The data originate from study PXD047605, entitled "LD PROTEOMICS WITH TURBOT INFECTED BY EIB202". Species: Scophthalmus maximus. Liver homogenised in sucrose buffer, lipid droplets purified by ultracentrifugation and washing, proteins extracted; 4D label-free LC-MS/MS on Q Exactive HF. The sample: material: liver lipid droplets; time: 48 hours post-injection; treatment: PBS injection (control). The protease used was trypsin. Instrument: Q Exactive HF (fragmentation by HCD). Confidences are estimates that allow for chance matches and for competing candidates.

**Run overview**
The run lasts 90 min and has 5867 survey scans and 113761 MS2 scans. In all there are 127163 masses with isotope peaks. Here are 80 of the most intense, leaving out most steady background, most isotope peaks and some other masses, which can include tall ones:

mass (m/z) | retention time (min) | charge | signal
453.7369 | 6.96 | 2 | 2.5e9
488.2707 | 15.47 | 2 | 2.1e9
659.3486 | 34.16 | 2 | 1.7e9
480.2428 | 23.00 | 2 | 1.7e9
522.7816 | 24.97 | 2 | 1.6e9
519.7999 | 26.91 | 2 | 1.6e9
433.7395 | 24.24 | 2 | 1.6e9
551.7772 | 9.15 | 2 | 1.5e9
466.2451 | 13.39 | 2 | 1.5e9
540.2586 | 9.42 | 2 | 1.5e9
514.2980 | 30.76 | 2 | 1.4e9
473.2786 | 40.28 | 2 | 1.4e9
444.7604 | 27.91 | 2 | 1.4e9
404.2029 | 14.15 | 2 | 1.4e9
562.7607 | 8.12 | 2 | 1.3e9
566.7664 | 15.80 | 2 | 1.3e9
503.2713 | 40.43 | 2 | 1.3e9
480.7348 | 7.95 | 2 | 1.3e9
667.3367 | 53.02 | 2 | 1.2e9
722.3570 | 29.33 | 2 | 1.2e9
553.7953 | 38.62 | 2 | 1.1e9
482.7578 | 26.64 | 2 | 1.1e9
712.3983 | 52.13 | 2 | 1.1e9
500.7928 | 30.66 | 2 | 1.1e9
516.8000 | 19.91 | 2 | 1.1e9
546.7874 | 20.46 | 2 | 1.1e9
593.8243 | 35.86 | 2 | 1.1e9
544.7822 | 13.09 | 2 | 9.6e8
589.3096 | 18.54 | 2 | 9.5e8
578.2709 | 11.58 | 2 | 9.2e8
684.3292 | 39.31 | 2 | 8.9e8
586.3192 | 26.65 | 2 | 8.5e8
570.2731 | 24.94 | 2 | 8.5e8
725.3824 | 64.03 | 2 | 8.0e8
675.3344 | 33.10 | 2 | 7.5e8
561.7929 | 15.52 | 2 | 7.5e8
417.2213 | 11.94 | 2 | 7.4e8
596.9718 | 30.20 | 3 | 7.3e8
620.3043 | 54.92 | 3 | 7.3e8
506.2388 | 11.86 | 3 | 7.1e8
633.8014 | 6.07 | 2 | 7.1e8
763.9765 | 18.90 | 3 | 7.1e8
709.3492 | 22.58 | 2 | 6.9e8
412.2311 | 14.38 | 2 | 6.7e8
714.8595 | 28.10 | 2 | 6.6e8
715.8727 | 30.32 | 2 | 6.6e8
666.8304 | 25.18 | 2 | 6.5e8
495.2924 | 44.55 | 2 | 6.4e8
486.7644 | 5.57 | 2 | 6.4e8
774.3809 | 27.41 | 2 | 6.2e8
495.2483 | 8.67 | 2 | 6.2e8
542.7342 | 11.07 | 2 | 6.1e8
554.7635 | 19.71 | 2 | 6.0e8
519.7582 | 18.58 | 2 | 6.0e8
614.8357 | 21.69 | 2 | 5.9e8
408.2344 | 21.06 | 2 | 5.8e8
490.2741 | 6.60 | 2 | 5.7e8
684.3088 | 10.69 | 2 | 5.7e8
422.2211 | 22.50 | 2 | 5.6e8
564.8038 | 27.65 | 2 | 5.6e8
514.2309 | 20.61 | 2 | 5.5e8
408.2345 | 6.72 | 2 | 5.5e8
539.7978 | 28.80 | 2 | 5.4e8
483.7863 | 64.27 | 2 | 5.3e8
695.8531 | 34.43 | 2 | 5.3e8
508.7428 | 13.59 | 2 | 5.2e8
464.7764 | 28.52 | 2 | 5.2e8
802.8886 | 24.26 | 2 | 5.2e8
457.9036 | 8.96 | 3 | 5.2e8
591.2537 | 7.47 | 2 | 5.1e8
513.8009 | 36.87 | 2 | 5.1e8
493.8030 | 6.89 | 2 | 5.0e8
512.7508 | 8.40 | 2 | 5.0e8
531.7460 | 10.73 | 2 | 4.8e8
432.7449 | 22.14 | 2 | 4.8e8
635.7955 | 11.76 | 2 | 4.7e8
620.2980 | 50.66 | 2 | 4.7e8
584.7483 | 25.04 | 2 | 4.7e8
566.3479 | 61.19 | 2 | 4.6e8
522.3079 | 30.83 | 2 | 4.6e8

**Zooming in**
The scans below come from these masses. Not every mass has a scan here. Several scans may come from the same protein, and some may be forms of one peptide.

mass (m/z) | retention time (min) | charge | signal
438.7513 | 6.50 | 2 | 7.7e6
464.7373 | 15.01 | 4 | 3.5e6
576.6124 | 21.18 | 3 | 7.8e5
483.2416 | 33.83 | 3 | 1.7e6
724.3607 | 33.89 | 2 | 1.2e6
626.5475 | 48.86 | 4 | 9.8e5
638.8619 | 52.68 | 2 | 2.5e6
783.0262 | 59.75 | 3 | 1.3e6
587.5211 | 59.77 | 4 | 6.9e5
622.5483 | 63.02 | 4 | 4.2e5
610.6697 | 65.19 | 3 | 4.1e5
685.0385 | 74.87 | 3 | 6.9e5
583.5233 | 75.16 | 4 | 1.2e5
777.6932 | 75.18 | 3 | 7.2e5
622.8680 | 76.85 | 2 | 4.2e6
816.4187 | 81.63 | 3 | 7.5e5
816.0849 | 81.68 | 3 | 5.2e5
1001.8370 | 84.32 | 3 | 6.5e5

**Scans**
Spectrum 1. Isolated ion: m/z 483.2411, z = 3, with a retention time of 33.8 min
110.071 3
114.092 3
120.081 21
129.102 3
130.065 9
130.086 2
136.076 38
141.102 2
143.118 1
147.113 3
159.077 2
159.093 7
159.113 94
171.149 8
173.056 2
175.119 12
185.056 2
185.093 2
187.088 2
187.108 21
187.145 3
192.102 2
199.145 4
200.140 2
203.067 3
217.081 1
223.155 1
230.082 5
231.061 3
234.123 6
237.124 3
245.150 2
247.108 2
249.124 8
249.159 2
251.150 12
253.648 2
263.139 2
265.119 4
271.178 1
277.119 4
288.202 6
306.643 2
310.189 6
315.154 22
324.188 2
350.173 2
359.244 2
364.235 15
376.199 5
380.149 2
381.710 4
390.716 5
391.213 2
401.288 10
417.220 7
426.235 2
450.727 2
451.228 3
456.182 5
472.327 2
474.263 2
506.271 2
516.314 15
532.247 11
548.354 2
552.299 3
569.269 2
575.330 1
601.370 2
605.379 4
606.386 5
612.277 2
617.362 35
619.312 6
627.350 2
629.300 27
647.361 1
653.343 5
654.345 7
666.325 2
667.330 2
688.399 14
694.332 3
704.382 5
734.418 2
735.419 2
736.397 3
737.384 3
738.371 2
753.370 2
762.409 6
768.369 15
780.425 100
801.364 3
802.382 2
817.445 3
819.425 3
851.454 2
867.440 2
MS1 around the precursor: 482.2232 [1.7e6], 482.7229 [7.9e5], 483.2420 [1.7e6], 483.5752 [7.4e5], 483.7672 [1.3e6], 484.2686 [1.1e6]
Matched peaks: y(1) +R (175.119), y(3) +NQ (417.220), y(4) +D (532.247), y(5) +P (629.300), y(5)²⁺ (315.154), b(2) +LH (251.150), b(3) +I (364.235), b(5) +PW (647.361), b(5)²⁺ (324.188), b(6) +G (704.382), y(5)-NH3 (612.277), y(5)-NH3²⁺ (306.643), a(2) (223.155), H immonium (110.071), W immonium (159.093)
Possible identities:
1. LHIPWGDPDNQR [near certain]
Protein: Guanine nucleotide-binding protein alpha-13 subunit (LOC118288004, A0A2U9CN54)
Probable co-eluting peptide: SVYTDLIR [z=2] - b(2) (187.108), y(2) (288.202), b(3) (350.173), y(3) (401.288), y(4) (516.314), y(5) (617.362), y(6) (780.425)

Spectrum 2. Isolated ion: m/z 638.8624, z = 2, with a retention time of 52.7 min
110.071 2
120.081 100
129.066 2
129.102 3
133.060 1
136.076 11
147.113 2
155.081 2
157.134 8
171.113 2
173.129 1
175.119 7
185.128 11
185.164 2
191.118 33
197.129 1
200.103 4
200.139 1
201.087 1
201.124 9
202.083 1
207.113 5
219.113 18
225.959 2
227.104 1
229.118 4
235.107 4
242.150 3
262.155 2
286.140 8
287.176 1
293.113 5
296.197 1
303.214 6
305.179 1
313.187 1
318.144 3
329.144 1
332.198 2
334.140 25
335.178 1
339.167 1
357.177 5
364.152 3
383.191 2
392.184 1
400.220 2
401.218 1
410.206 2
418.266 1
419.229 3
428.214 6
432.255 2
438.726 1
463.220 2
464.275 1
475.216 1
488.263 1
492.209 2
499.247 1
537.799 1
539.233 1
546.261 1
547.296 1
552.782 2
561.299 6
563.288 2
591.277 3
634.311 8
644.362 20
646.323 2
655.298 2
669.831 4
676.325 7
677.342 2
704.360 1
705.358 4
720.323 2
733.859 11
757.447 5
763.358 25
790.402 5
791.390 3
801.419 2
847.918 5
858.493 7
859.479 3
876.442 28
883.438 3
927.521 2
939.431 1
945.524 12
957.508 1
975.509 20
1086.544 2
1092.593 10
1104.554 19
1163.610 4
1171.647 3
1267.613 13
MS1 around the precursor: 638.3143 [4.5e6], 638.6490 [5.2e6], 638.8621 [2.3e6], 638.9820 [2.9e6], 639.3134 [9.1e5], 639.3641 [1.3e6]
Matched peaks: y(1) +K (147.113), y(3) +AS (305.179), y(4) +L (418.266), y(6) +PE (644.362), y(7) +L (757.447), y(8) +T (858.493), y(9) +S (945.524), y(10) +F (1092.593), b(2) +IA (185.128), b(3) +F (332.198), b(4) +S (419.229), y(1)-H2O (129.102), y(9)-H2O (927.521), y(10)-H2O²⁺ (537.799), b(4)-H2O (401.218), a(2) (157.134), F immonium (120.081)
Possible identities:
1. IAFSTLPELASK [near certain]
Protein: Lipase, gastric (lipf, A0A8D3ARG5)

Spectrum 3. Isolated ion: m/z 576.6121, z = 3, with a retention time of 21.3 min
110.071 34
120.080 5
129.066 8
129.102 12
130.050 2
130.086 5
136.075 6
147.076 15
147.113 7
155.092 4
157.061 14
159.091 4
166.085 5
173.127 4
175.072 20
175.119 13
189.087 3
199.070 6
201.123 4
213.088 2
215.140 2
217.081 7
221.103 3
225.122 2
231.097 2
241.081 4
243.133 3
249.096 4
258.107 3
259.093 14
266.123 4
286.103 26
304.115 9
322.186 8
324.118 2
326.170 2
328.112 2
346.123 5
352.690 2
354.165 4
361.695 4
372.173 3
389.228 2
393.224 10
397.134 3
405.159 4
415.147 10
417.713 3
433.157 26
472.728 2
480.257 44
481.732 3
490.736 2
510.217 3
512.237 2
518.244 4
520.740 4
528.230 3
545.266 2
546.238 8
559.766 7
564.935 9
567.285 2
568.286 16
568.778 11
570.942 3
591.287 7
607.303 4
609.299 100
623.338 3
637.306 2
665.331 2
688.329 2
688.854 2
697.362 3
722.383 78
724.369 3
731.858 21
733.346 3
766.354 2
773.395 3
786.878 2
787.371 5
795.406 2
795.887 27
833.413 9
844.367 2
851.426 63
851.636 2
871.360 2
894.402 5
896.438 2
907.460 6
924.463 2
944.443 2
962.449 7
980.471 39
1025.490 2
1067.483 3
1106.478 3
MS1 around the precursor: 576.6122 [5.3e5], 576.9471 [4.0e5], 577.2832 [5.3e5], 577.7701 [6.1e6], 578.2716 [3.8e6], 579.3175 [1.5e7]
Matched peaks: y(1) +R (175.119), y(4) +EFW (637.306), y(5) +E (766.354), y(6) +Q (894.402), y(8) +PD (1106.478), y(10)²⁺ +LR (688.329), y(11)²⁺ +S (731.858), y(12)²⁺ +Q (795.887), b(2) +HQ (266.123), b(7)²⁺ (417.713), y(12)-H2O²⁺ (786.878), y(12)-NH3²⁺ (787.371), b(2)-NH3 (249.096), parent-NH3³⁺ (570.942), H immonium (110.071), F immonium (120.080), W immonium (159.091)
Possible identities:
1. HQSLRPDQEEFWR [near certain]
Protein: Lipase, gastric (lipf, A0A8D3ARG5)

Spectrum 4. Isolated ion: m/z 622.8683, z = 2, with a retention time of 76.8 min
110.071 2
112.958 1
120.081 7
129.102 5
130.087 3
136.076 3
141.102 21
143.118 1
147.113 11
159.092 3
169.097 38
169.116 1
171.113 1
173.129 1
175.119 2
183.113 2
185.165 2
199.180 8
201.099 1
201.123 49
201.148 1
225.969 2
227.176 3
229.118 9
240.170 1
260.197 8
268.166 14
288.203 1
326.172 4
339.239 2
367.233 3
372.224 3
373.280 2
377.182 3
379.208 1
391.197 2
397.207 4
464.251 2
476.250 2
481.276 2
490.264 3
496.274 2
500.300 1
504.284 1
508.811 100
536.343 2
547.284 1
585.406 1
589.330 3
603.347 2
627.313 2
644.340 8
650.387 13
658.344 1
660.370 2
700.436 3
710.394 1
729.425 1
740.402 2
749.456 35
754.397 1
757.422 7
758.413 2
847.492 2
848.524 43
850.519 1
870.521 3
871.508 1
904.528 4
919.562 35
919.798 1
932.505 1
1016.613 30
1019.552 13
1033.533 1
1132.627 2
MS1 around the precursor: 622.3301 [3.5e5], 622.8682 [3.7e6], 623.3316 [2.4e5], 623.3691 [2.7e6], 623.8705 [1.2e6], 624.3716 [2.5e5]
Matched peaks: y(1) +K (147.113), y(2) +L (260.197), y(3) +I (373.280), y(4) +Y (536.343), y(5) +N (650.387), y(6) +V (749.456), y(7) +V (848.524), y(8) +A (919.562), y(9) +P (1016.613), y(9)²⁺ (508.811), b(2) +DL (229.118), b(3) +P (326.172), b(4) +A (397.207), b(5) +V (496.274), y(1)-H2O (129.102), y(1)-NH3 (130.087), y(9)-NH3²⁺ (500.300), a(2) (201.123), int. PA-CO (141.102), int. AV-CO (143.118), int. PA (169.097), int. AV (171.113), int. PAV (268.166), int. PAVV (367.233), int. VNY (377.182), int. NYI (391.197), int. VVNY (476.250), int. PAVVN (481.276), int. VNYI (490.264), int. NYIL (504.284), int. PAVVNY (644.340), Y immonium (136.076)
Possible identities:
1. DLPAVVNYILK [near certain]
Protein: Lipase, gastric (lipf, A0A8D3ARG5)
Probable co-eluting peptide: LLDGFDIALLR [z=2] - y(1) (175.119), b(2) (227.176), y(2) (288.203), y(5) (585.406), y(6) (700.436), y(8) (904.528), y(9) (1019.552)

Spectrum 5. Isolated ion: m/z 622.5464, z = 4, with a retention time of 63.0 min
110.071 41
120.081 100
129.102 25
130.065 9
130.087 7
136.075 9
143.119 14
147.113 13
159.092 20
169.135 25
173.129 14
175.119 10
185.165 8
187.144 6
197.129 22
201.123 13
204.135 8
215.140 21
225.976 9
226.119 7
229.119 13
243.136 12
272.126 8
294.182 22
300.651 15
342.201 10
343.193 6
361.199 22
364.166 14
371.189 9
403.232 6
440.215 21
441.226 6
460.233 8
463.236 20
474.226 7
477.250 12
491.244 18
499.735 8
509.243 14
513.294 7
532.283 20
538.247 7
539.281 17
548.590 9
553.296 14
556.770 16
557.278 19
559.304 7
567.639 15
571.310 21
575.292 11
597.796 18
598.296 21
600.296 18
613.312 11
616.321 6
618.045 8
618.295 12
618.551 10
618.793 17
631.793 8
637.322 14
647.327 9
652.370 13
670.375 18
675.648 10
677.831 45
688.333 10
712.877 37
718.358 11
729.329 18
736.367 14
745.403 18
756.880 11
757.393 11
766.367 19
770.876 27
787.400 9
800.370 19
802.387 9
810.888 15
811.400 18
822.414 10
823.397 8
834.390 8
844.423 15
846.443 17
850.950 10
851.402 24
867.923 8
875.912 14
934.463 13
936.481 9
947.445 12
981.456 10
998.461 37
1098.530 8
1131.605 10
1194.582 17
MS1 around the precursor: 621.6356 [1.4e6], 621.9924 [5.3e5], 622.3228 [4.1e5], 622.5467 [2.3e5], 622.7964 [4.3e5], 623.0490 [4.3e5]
Matched peaks: y(1) +K (147.113), y(2) +G (204.135), y(3) +C(+57.02) (364.166), y(4) +V (463.236), y(5) +H (600.296), y(5)²⁺ (300.651), y(6) +E (729.329), y(7) +A (800.370), y(8) +F (947.445), y(8)²⁺ (474.226), y(10)²⁺ +EW (631.793), y(11)²⁺ +I (688.333), y(13)³⁺ +HM (548.590), b(4) (532.283), b(6) +PQ (757.393), b(7) +S (844.423), b(8)²⁺ +H (491.244), b(9)²⁺ +M (556.770), b(10)²⁺ +I (613.312), b(11)²⁺ +E (677.831), b(12)²⁺ +W (770.876), b(16)³⁺ (675.648), y(1)-H2O (129.102), y(1)-NH3 (130.087), parent-H2O⁴⁺ (618.045), parent-NH3⁴⁺ (618.295), H immonium (110.071), F immonium (120.081), W immonium (159.092), parent-NH3⁴⁺ iso1 (618.551)
Possible identities:
1. RDFLPQSHMIEWFAEHVC(+57.02)GK [near certain]
Protein: Lipase, gastric (lipf, A0A8D3ARG5)
Probable co-eluting peptide: ISVDGVVPVFDNIM(+15.99)SQK [z=3] - b(2) (201.123), y(4) (509.243), b(6) (571.310), b(7) (670.375), y(6) (736.367), y(8) (998.461), y(10) (1194.582)

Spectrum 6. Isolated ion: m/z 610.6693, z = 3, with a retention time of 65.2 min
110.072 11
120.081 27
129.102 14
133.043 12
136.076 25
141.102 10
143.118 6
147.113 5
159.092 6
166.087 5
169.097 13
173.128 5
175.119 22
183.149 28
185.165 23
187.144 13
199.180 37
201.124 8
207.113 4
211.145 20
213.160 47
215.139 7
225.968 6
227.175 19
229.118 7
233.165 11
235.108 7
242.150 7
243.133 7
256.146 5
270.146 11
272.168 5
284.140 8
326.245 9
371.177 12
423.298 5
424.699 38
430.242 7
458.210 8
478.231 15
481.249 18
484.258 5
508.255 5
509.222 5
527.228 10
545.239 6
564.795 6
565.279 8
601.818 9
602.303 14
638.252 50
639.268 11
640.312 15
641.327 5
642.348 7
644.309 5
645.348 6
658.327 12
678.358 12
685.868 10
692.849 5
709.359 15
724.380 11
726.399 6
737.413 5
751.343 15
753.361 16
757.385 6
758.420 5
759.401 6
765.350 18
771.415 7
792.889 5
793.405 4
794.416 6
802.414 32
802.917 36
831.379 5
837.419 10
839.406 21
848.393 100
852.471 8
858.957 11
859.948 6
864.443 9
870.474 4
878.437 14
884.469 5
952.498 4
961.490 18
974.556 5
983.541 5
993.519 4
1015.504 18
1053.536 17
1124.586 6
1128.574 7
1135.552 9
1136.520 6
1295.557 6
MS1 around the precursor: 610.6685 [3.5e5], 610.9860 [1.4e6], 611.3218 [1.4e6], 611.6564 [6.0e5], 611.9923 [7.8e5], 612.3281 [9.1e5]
Matched peaks: y(1) +R (175.119), y(2) +P (272.168), y(4) +AS (430.242), y(7) +YGD (765.350), y(8) +L (878.437), y(9) +H (1015.504), y(9)²⁺ (508.255), y(10) +L (1128.574), y(10)²⁺ (564.795), y(14)²⁺ (802.414), y(15)²⁺ +L (858.957), b(2) +IL (227.175), y(4)-NH3²⁺ (207.113), y(14)-H2O²⁺ (793.405), b(14)-NH3²⁺ (771.415), a(2) (199.180), H immonium (110.072), F immonium (120.081), Y immonium (136.076), y(14)²⁺ iso1 (802.917)
Possible identities:
1. ILSFLQLHLYGDASPR [near certain]
Protein: Acyl-coenzyme A thioesterase 4-like (F2P81_017911, A0A6A4S0R7)
Probable co-eluting peptide: FLPWISTAMR [z=2] - y(5) (565.279), y(6) (678.358), y(7) (864.443), y(8) (961.490)

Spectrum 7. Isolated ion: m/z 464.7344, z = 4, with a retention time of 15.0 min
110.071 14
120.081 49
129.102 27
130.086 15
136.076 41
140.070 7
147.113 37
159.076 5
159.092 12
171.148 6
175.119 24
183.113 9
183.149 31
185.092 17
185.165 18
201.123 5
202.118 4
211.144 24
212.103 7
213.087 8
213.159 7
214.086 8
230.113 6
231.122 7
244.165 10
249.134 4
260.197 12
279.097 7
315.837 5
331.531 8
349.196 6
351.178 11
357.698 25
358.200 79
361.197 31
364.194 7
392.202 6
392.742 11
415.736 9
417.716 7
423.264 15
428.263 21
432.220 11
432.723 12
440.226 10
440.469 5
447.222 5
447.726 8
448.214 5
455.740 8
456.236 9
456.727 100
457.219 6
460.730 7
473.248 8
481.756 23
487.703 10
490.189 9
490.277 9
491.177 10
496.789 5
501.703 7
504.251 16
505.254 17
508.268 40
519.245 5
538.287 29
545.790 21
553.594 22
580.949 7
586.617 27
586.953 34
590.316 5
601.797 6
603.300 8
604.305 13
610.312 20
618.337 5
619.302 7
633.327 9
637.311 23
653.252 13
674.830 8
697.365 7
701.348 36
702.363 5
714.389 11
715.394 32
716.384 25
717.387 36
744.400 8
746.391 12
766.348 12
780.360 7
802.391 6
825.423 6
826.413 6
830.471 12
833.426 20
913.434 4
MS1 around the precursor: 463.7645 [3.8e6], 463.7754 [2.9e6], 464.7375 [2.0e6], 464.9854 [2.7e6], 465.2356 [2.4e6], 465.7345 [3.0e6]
Compared with scan 3, this peptide measures about 128.09 Da heavier. The peaks in common include scan 3's y(1), y(4) and y(5). Shifted by that mass, divided by the ion's charge: that scan's b(7)²⁺ to 481.756 (b(8)²⁺ here).
Matched peaks: y(1) +R (175.119), y(2) +W (361.197), y(3) +F (508.268), y(4) +E (637.311), y(5) +E (766.348), b(8)²⁺ (481.756), b(9)²⁺ +Q (545.790), b(9)³⁺ (364.194), b(10)²⁺ +E (610.312), b(11)²⁺ +E (674.830), y(4)-H2O (619.302), b(2)-NH3 (249.134), b(7)-NH3 (830.471), b(7)-NH3²⁺ (415.736), b(8)-NH3²⁺ (473.248), b(10)-NH3²⁺ (601.797), H immonium (110.071), F immonium (120.081), W immonium (159.092)
Possible identities:
1. KHQSLRPDQEEFWR [very likely]
Protein: Lipase, gastric (lipf, A0A8D3ARG5)

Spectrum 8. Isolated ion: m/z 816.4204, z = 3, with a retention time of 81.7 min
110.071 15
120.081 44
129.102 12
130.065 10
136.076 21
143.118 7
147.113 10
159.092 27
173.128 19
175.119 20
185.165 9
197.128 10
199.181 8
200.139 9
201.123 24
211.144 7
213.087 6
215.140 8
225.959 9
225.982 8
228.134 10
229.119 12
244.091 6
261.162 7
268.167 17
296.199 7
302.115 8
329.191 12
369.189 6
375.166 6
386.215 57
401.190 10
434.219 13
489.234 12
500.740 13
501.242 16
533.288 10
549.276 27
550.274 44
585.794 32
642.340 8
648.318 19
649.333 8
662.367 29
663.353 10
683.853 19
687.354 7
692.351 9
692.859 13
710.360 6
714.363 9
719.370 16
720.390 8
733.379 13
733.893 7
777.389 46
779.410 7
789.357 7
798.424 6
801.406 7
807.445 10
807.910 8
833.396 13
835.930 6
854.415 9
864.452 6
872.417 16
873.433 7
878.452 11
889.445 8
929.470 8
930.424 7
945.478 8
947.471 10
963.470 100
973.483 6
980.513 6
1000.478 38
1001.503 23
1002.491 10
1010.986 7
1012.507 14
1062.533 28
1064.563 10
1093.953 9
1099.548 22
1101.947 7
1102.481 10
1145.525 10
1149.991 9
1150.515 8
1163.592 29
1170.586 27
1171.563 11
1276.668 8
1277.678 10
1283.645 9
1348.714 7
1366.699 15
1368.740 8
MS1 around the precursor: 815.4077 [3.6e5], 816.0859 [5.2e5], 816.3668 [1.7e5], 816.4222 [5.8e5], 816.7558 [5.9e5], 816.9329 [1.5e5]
Matched peaks: y(1) +R (175.119), y(3) +PG (329.191), y(4) +G (386.215), y(5) +Y (549.276), y(6) +I (662.367), y(7) +D (777.389), y(8) +W (963.470), y(9) +V (1062.533), y(10) +T (1163.592), y(11) +L (1276.668), b(4) (489.234), b(8) (872.417), b(9) +Q (1000.478), b(10) +V (1099.548), b(11) +A (1170.586), b(12) +L (1283.645), y(4)-NH3 (369.189), y(14)-NH3²⁺ (779.410), b(8)-H2O (854.415), b(13)-H2O (1366.699), int. YGPG (375.166), Y immonium (136.076), W immonium (159.092), y(5) iso1 (550.274), y(11) iso1 (1277.678)
Possible identities:
1. YPDLPQSAQVALTVWDIYGPGR with an M+1 precursor [near certain]
Protein: Phosphatidylinositol 3-kinase catalytic subunit type 3 (F2P81_018236, A0A6A4SDE2)

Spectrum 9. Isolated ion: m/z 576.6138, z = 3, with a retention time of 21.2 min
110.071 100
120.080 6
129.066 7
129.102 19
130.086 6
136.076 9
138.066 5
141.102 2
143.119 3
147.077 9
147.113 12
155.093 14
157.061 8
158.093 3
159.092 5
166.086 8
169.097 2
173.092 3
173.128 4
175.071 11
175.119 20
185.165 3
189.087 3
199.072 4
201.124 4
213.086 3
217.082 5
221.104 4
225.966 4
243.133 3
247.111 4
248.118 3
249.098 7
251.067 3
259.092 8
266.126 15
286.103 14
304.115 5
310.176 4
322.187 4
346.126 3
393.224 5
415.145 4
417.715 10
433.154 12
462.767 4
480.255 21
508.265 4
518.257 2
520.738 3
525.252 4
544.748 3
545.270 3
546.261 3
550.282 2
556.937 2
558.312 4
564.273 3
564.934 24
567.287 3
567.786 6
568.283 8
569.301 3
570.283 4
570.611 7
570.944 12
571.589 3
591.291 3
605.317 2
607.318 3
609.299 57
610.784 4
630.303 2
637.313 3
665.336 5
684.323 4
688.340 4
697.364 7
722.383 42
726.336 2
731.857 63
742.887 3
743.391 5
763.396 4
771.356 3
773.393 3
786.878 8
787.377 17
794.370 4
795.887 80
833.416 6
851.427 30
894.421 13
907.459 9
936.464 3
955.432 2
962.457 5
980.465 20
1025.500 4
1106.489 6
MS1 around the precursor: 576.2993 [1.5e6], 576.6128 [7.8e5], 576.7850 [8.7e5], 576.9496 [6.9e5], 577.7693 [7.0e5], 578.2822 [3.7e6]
The same precursor as scan 3 and at about the same time. The peaks in common include scan 3's b(7)²⁺, y(1), y(4), y(6), y(8), y(10)²⁺, y(11)²⁺ and y(12)²⁺.
Matched peaks: y(1) +R (175.119), y(3) +FW (508.265), y(4) +E (637.313), y(6) +QE (894.421), y(8) +PD (1106.489), y(10)²⁺ +LR (688.340), y(11)²⁺ +S (731.857), y(12)²⁺ +Q (795.887), b(2) +HQ (266.126), b(7)²⁺ (417.715), b(9)²⁺ +QE (546.261), b(10)²⁺ +E (610.784), b(11)²⁺ +F (684.323), y(1)-NH3 (158.093), y(8)-H2O²⁺ (544.748), y(12)-H2O²⁺ (786.878), y(12)-NH3²⁺ (787.377), b(2)-H2O (248.118), b(2)-NH3 (249.098), b(5)-NH3 (605.317), parent-H2O³⁺ (570.611), parent-NH3³⁺ (570.944), int. SL-CO (173.128), int. SL (201.124), int. PD (213.086), int. EE (259.092), H immonium (110.071), F immonium (120.080), W immonium (159.092)
Possible identities:
1. HQSLRPDQEEFWR [near certain]
Protein: Lipase, gastric (lipf, A0A8D3ARG5)

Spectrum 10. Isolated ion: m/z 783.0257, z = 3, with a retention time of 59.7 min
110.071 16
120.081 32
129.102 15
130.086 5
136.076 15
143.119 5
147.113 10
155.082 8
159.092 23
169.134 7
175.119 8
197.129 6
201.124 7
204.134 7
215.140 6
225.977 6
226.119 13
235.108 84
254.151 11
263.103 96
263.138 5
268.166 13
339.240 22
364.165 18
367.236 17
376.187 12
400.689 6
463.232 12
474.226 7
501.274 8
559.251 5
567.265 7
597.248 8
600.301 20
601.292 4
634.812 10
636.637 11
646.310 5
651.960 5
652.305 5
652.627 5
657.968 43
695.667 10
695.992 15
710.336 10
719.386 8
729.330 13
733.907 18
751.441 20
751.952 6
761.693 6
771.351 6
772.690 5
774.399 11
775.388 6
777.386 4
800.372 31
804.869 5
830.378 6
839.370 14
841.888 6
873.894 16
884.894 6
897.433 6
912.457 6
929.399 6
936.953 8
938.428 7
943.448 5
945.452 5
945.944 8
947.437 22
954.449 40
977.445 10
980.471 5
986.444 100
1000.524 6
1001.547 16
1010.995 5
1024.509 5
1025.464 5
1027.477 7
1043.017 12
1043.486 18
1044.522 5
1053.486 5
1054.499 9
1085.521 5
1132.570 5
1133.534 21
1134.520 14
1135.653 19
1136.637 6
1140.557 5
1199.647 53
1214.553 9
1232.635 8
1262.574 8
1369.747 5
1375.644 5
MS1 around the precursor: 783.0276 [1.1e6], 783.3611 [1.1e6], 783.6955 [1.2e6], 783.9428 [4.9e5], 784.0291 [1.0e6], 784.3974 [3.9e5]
Relative to scan 5, this peptide measures about 140.10 Da lighter. The peaks in common include that scan's y(2), y(3), y(4), y(5), y(6), y(7), y(8) and y(8)²⁺.
Matched peaks: y(1) +K (147.113), y(2) +G (204.134), y(3) +C(+57.02) (364.165), y(4) +V (463.232), y(5) +H (600.301), y(6) +E (729.330), y(7) +A (800.372), y(7)²⁺ (400.689), y(8) +F (947.437), y(8)²⁺ (474.226), y(9) +W (1133.534), y(9)²⁺ (567.265), y(10) +E (1262.574), y(11) +I (1375.644), y(13)²⁺ +HM(+15.99) (830.378), y(14)²⁺ +S (873.894), y(16)²⁺ +PQ (986.444), y(16)³⁺ (657.968), b(2) +DF (263.103), b(3) +L (376.187), b(5) +PQ (601.292), b(9) (1085.521), b(10) +E (1214.553), y(1)-H2O (129.102), y(1)-NH3 (130.086), y(14)-CH4SO²⁺ (841.888), y(15)-NH3²⁺ (929.399), y(16)-CH4SO²⁺ (954.449), y(16)-H2O²⁺ (977.445), a(2) (235.108), parent-CH4SO³⁺ (761.693), int. PQ (226.119), int. PQSHM(+15.99) (597.248), H immonium (110.071), F immonium (120.081), W immonium (159.092)
Possible identities:
1. DFLPQSHM(+15.99)IEWFAEHVC(+57.02)GK [near certain]
Protein: Lipase, gastric (lipf, A0A8D3ARG5)

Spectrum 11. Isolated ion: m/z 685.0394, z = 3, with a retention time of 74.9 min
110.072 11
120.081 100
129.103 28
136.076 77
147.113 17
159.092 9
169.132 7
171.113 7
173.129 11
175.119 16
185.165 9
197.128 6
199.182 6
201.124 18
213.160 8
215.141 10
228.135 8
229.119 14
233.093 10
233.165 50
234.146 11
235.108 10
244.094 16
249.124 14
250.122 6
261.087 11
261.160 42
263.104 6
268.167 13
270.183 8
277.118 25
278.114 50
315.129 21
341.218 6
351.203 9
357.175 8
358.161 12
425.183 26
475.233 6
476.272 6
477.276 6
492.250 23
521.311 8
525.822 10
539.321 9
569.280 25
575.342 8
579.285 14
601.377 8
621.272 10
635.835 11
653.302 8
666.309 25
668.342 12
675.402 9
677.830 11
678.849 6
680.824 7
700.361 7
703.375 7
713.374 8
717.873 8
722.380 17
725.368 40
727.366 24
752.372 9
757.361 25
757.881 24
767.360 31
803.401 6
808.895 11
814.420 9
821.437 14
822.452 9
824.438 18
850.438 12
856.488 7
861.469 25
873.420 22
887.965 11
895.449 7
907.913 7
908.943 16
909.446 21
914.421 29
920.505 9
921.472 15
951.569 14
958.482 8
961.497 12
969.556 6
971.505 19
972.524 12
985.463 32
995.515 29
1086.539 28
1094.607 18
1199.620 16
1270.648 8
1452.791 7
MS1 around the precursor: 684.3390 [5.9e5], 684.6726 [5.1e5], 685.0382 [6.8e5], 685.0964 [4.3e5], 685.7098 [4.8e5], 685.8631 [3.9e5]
Matched peaks: y(1) +K (147.113), y(4) +PM(+15.99)T (492.250), y(5) +S (579.285), y(6) +S (666.309), y(7) +T (767.360), y(8) +F (914.421), y(9) +A (985.463), b(2) +LF (261.160), b(6) (601.377), y(1)-H2O (129.103), y(8)-CH4SO (850.438), y(9)-CH4SO (921.472), y(14)-H2O²⁺ (717.873), y(18)-H2O²⁺ (887.965), y(19)-H2O²⁺ (961.497), b(10)-H2O (951.569), a(2) (233.165), int. APV (268.167), int. VGL (270.183), int. VGLA (341.218), int. PVATVA (539.321), F immonium (120.081)
Possible identities:
1. LFVGLAPVATVAFTSSPM(+15.99)TK [very likely]
Protein: Lipase, gastric (lipf, A0A8D3ARG5)
Probable co-eluting peptide: YNFINEALDFVGVHQER [z=3] - y(1) (175.119), b(2) (278.114), b(3) (425.183), y(4) (569.280), y(6) (725.368), y(7) (824.438), y(8) (971.505), y(9) (1086.539), y(10) (1199.620), y(11) (1270.648)

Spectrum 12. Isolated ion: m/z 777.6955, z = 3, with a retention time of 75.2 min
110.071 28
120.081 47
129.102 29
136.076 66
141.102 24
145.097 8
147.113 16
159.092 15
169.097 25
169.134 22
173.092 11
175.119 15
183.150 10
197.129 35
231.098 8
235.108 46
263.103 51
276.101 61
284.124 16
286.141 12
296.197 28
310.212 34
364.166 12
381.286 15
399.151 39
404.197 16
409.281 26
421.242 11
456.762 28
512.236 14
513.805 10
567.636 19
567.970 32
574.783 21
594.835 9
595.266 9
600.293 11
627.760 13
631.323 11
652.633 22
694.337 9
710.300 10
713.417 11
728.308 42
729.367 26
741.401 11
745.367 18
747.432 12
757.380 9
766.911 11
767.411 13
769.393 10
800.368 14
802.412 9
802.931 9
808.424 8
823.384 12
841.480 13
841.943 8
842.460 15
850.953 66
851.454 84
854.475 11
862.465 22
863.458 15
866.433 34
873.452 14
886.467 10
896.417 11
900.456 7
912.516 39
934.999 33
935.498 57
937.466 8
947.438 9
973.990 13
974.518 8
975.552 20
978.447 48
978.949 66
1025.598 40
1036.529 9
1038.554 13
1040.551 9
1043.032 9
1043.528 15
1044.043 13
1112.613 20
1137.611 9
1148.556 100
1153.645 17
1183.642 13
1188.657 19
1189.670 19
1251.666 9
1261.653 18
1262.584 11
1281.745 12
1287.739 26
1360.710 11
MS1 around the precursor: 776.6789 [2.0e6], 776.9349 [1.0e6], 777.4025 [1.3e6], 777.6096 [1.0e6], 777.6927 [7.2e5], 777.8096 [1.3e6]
Relative to scan 10, the neutral mass is about 15.99 Da lighter. Recurring here: that scan's b(2), y(1), y(3), y(5), y(7) and y(8). Moved by the same mass, divided by the ion's charge: that scan's y(16)²⁺ to 978.447, y(16)³⁺ to 652.633.
Matched peaks: y(1) +K (147.113), y(3) +C(+57.02)G (364.166), y(5) +HV (600.293), y(7) +AE (800.368), y(8) +F (947.438), y(16)²⁺ (978.447), y(16)³⁺ (652.633), b(2) +DF (263.103), y(1)-H2O (129.102), b(7)-H2O²⁺ (404.197), a(2) (235.108), H immonium (110.071), F immonium (120.081), W immonium (159.092), y(16)²⁺ iso1 (978.949)
Possible identities:
1. DFLPQSHMIEWFAEHVC(+57.02)GK [very likely]
Protein: Lipase, gastric (lipf, A0A8D3ARG5)

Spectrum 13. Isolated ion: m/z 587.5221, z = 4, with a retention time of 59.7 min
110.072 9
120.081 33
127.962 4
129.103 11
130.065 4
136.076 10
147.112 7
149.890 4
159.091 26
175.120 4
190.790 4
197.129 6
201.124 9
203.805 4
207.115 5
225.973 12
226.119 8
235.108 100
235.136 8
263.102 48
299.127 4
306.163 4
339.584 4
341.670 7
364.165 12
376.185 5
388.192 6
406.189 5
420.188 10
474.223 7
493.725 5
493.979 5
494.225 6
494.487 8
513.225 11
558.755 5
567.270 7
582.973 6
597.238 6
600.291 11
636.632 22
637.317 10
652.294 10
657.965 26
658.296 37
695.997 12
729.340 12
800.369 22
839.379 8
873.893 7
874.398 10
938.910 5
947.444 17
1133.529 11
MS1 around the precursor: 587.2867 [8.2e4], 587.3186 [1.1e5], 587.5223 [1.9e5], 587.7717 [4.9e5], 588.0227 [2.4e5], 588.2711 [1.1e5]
Same neutral mass as scan 10, in a different charge state and at about the same time. Recurring here: scan 10's y(6), y(7), y(8), y(8)²⁺, y(9), y(9)²⁺, y(14)²⁺ and y(16)³⁺.
Matched peaks: y(1) +K (147.112), y(3) +C(+57.02)G (364.165), y(5) +HV (600.291), y(6) +E (729.340), y(7) +A (800.369), y(8) +F (947.444), y(8)²⁺ (474.223), y(9) +W (1133.529), y(9)²⁺ (567.270), y(14)²⁺ (873.893), y(16)³⁺ +PQ (657.965), y(16)⁴⁺ (493.725), b(2) +DF (263.102), b(3) +L (376.185), b(14)²⁺ (874.398), y(1)-H2O (129.103), y(9)-NH3²⁺ (558.755), a(2) (235.108), int. PQ (226.119), H immonium (110.072), F immonium (120.081), W immonium (159.091), y(16)⁴⁺ iso1 (493.979), y(16)⁴⁺ iso2 (494.225), y(16)³⁺ iso1 (658.296)
Possible identities:
1. DFLPQSHM(+15.99)IEWFAEHVC(+57.02)GK [near certain]
Protein: Lipase, gastric (lipf, A0A8D3ARG5)

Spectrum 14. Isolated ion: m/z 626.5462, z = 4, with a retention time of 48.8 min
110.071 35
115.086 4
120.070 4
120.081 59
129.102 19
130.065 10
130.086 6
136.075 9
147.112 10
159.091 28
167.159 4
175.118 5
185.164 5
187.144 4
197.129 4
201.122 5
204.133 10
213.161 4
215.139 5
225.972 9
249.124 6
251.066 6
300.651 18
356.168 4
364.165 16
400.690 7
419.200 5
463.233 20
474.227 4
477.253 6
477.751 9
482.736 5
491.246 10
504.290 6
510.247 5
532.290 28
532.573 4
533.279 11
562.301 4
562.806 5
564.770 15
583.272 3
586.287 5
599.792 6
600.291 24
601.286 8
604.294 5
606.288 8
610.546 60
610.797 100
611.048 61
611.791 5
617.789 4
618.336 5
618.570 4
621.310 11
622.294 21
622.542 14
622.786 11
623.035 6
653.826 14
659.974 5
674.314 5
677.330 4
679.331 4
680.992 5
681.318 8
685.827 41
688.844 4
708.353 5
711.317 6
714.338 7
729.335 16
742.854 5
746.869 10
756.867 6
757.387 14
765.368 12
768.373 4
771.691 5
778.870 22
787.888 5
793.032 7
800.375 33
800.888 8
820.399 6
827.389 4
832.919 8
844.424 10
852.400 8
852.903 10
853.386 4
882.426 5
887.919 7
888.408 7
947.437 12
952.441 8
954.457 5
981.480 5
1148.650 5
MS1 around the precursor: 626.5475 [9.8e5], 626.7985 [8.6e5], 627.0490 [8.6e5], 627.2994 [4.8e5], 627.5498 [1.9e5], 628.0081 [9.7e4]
Against scan 5, this peptide measures about 16.00 Da heavier. Shared peaks include scan 5's y(3), y(4), y(5), y(5)²⁺, y(6), y(7), y(8) and y(8)²⁺. Shifted by that mass, divided by the ion's charge: scan 5's b(9)²⁺ to 564.770, b(10)²⁺ to 621.310, b(11)²⁺ to 685.827, b(12)²⁺ to 778.870, b(16)³⁺ to 680.992.
Matched peaks: y(1) +K (147.112), y(2) +G (204.133), y(3) +C(+57.02) (364.165), y(4) +V (463.233), y(5) +H (600.291), y(5)²⁺ (300.651), y(6) +E (729.335), y(7) +A (800.375), y(7)²⁺ (400.690), y(8) +F (947.437), y(8)²⁺ (474.227), b(3) +RDF (419.200), b(4) +L (532.290), b(6) +PQ (757.387), b(7) +S (844.424), b(8) +H (981.480), b(8)²⁺ (491.246), b(9)²⁺ +M(+15.99) (564.770), b(10)²⁺ +I (621.310), b(11)²⁺ +E (685.827), b(12)²⁺ +W (778.870), b(13)²⁺ +F (852.400), b(14)²⁺ +A (887.919), b(15)²⁺ +E (952.441), b(16)³⁺ +H (680.992), y(1)-H2O (129.102), y(1)-NH3 (130.086), y(5)-NH3 (583.272), y(6)-H2O (711.317), y(6)-H2O²⁺ (356.168), y(10)-H2O²⁺ (622.786), y(11)-H2O²⁺ (679.331), b(7)-NH3 (827.389), b(8)-NH3²⁺ (482.736), a(4) (504.290), parent-CH4SO⁴⁺ (610.546), parent-NH3⁴⁺ (622.294), H immonium (110.071), F immonium (120.081), W immonium (159.091), parent-CH4SO⁴⁺ iso1 (610.797), parent-CH4SO⁴⁺ iso2 (611.048), parent-NH3⁴⁺ iso1 (622.542), b(13)²⁺ iso1 (852.903)
Possible identities:
1. RDFLPQSHM(+15.99)IEWFAEHVC(+57.02)GK [near certain]
Protein: Lipase, gastric (lipf, A0A8D3ARG5)

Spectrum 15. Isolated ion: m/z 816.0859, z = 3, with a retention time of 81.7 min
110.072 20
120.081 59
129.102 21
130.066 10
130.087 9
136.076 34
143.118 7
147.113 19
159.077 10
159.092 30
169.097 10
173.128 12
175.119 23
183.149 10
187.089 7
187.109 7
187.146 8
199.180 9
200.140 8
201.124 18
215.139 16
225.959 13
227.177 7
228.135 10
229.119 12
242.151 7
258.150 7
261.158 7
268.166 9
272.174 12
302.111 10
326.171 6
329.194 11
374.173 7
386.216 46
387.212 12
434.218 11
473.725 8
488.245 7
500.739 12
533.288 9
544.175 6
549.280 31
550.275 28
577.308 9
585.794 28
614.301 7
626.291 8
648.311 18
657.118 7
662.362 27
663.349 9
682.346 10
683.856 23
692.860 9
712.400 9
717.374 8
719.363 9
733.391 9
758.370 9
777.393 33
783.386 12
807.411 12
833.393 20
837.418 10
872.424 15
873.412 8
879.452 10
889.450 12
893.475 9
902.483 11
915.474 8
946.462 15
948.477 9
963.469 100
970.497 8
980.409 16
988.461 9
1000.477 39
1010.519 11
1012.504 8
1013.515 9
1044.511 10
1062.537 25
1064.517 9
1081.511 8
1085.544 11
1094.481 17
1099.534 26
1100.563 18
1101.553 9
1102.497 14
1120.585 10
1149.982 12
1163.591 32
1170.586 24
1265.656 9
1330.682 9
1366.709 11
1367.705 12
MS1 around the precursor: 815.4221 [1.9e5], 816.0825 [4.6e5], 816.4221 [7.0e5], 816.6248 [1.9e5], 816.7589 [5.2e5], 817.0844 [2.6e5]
Matched peaks: y(1) +R (175.119), y(3) +PG (329.194), y(4) +G (386.216), y(5) +Y (549.280), y(6) +I (662.362), y(7) +D (777.393), y(8) +W (963.469), y(9) +V (1062.537), y(10) +T (1163.591), b(8) (872.424), b(9) +Q (1000.477), b(10) +V (1099.534), b(11) +A (1170.586), y(8)-NH3²⁺ (473.725), y(12)-NH3 (1330.682), y(18)-H2O²⁺ (970.497), b(12)-H2O (1265.656), b(13)-H2O (1366.709), b(13)-NH3 (1367.705), int. PDL (326.171), Y immonium (136.076), W immonium (159.092)
Possible identities:
1. YPDLPQSAQVALTVWDIYGPGR [near certain]
Protein: Phosphatidylinositol 3-kinase catalytic subunit type 3 (F2P81_018236, A0A6A4SDE2)

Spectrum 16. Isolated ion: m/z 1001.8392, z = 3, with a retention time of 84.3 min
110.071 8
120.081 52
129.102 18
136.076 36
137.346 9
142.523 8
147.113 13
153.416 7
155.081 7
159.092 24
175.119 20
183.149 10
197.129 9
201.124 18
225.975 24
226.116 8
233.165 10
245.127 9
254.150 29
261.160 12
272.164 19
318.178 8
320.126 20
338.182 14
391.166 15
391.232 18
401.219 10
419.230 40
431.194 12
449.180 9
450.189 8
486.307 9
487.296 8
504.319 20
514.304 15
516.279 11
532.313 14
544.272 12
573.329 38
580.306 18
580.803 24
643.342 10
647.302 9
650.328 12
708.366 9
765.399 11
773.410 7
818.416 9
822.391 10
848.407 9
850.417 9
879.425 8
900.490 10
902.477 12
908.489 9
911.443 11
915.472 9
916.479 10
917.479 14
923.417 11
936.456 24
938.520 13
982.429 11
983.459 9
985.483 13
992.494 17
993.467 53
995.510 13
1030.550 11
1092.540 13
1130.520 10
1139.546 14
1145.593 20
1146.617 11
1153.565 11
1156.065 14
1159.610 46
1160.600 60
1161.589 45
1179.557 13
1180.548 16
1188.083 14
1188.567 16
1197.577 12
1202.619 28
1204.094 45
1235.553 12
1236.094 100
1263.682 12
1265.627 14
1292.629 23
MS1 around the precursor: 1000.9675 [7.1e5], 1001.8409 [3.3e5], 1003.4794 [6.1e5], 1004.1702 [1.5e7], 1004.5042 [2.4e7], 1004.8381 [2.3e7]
Matched peaks: y(1) +R (175.119), y(2) +Y (338.182), y(5) +LQE (708.366), y(6) +G (765.399), y(8) +GG (879.425), y(9) +G (936.456), y(10) +G (993.467), y(11) +W (1179.557), y(17)²⁺ (911.443), y(24)²⁺ (1236.094), y(25)²⁺ +I (1292.629), b(3) +GTL (272.164), b(4) +F (419.230), b(5) +I (532.313), y(3)-NH3 (450.189), y(22)-NH3²⁺ (1130.520), y(24)-CH4SO²⁺ (1204.094), b(3)-H2O (254.150), b(4)-H2O (401.219), b(5)-H2O (514.304), a(4) (391.232), a(5) (504.319), parent-H2O³⁺ (995.510), F immonium (120.081), Y immonium (136.076), W immonium (159.092)
Possible identities:
1. GTLFIPPGPGPFPGLLDM(+15.99)WGGGGGLQEYR with an M+1 precursor [likely]
2. GTLFIPPGPGPFP(+15.99)GLLDMWGGGGGLQEYR with an M+1 precursor [long shot]
Protein: Acyl-coenzyme A thioesterase 4-like (F2P81_017911, A0A6A4S0R7), if the peptide is right

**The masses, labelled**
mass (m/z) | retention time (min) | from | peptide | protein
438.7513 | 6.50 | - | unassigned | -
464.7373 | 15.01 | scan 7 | KHQSLRPDQEEFWR | lipf
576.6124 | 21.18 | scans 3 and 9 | HQSLRPDQEEFWR | lipf
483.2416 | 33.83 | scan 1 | LHIPWGDPDNQR | Guanine nucleotide-binding protein alpha-13 subunit (A0A2U9CN54)
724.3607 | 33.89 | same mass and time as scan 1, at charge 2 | LHIPWGDPDNQR | Guanine nucleotide-binding protein alpha-13 subunit (A0A2U9CN54)
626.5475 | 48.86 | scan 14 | RDFLPQSHM(+15.99)IEWFAEHVC(+57.02)GK | lipf
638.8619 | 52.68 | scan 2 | IAFSTLPELASK | lipf
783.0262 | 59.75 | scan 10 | DFLPQSHM(+15.99)IEWFAEHVC(+57.02)GK | lipf
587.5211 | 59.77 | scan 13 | DFLPQSHM(+15.99)IEWFAEHVC(+57.02)GK | lipf
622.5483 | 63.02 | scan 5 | RDFLPQSHMIEWFAEHVC(+57.02)GK | lipf
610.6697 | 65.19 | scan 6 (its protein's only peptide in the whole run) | ILSFLQLHLYGDASPR | Acyl-coenzyme A thioesterase 4-like (A0A6A4S0R7) (rests on one peptide)
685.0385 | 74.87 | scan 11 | LFVGLAPVATVAFTSSPM(+15.99)TK | lipf
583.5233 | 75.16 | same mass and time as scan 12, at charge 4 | DFLPQSHMIEWFAEHVC(+57.02)GK | lipf
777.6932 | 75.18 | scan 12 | DFLPQSHMIEWFAEHVC(+57.02)GK | lipf
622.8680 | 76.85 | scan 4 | DLPAVVNYILK | lipf
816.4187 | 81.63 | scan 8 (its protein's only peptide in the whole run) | YPDLPQSAQVALTVWDIYGPGR with an M+1 precursor | Phosphatidylinositol 3-kinase catalytic subunit type 3 (A0A6A4SDE2) (rests on one peptide)
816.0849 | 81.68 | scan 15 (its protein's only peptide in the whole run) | YPDLPQSAQVALTVWDIYGPGR | Phosphatidylinositol 3-kinase catalytic subunit type 3 (A0A6A4SDE2) (rests on one peptide)
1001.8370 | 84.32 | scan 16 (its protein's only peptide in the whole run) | GTLFIPPGPGPFPGLLDM(+15.99)WGGGGGLQEYR with an M+1 precursor (uncertain) | Acyl-coenzyme A thioesterase 4-like (A0A6A4S0R7), if the peptide is right (rests on one peptide)

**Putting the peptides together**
- Scans 2, 3, 4, 5, 7, 9, 10, 11, 12, 13 and 14: 7 peptides of Lipase, gastric (lipf, A0A8D3ARG5). These scans cover residues 177-190, 200-210, 231-242, 245-264 and 280-299 of its 447 residues.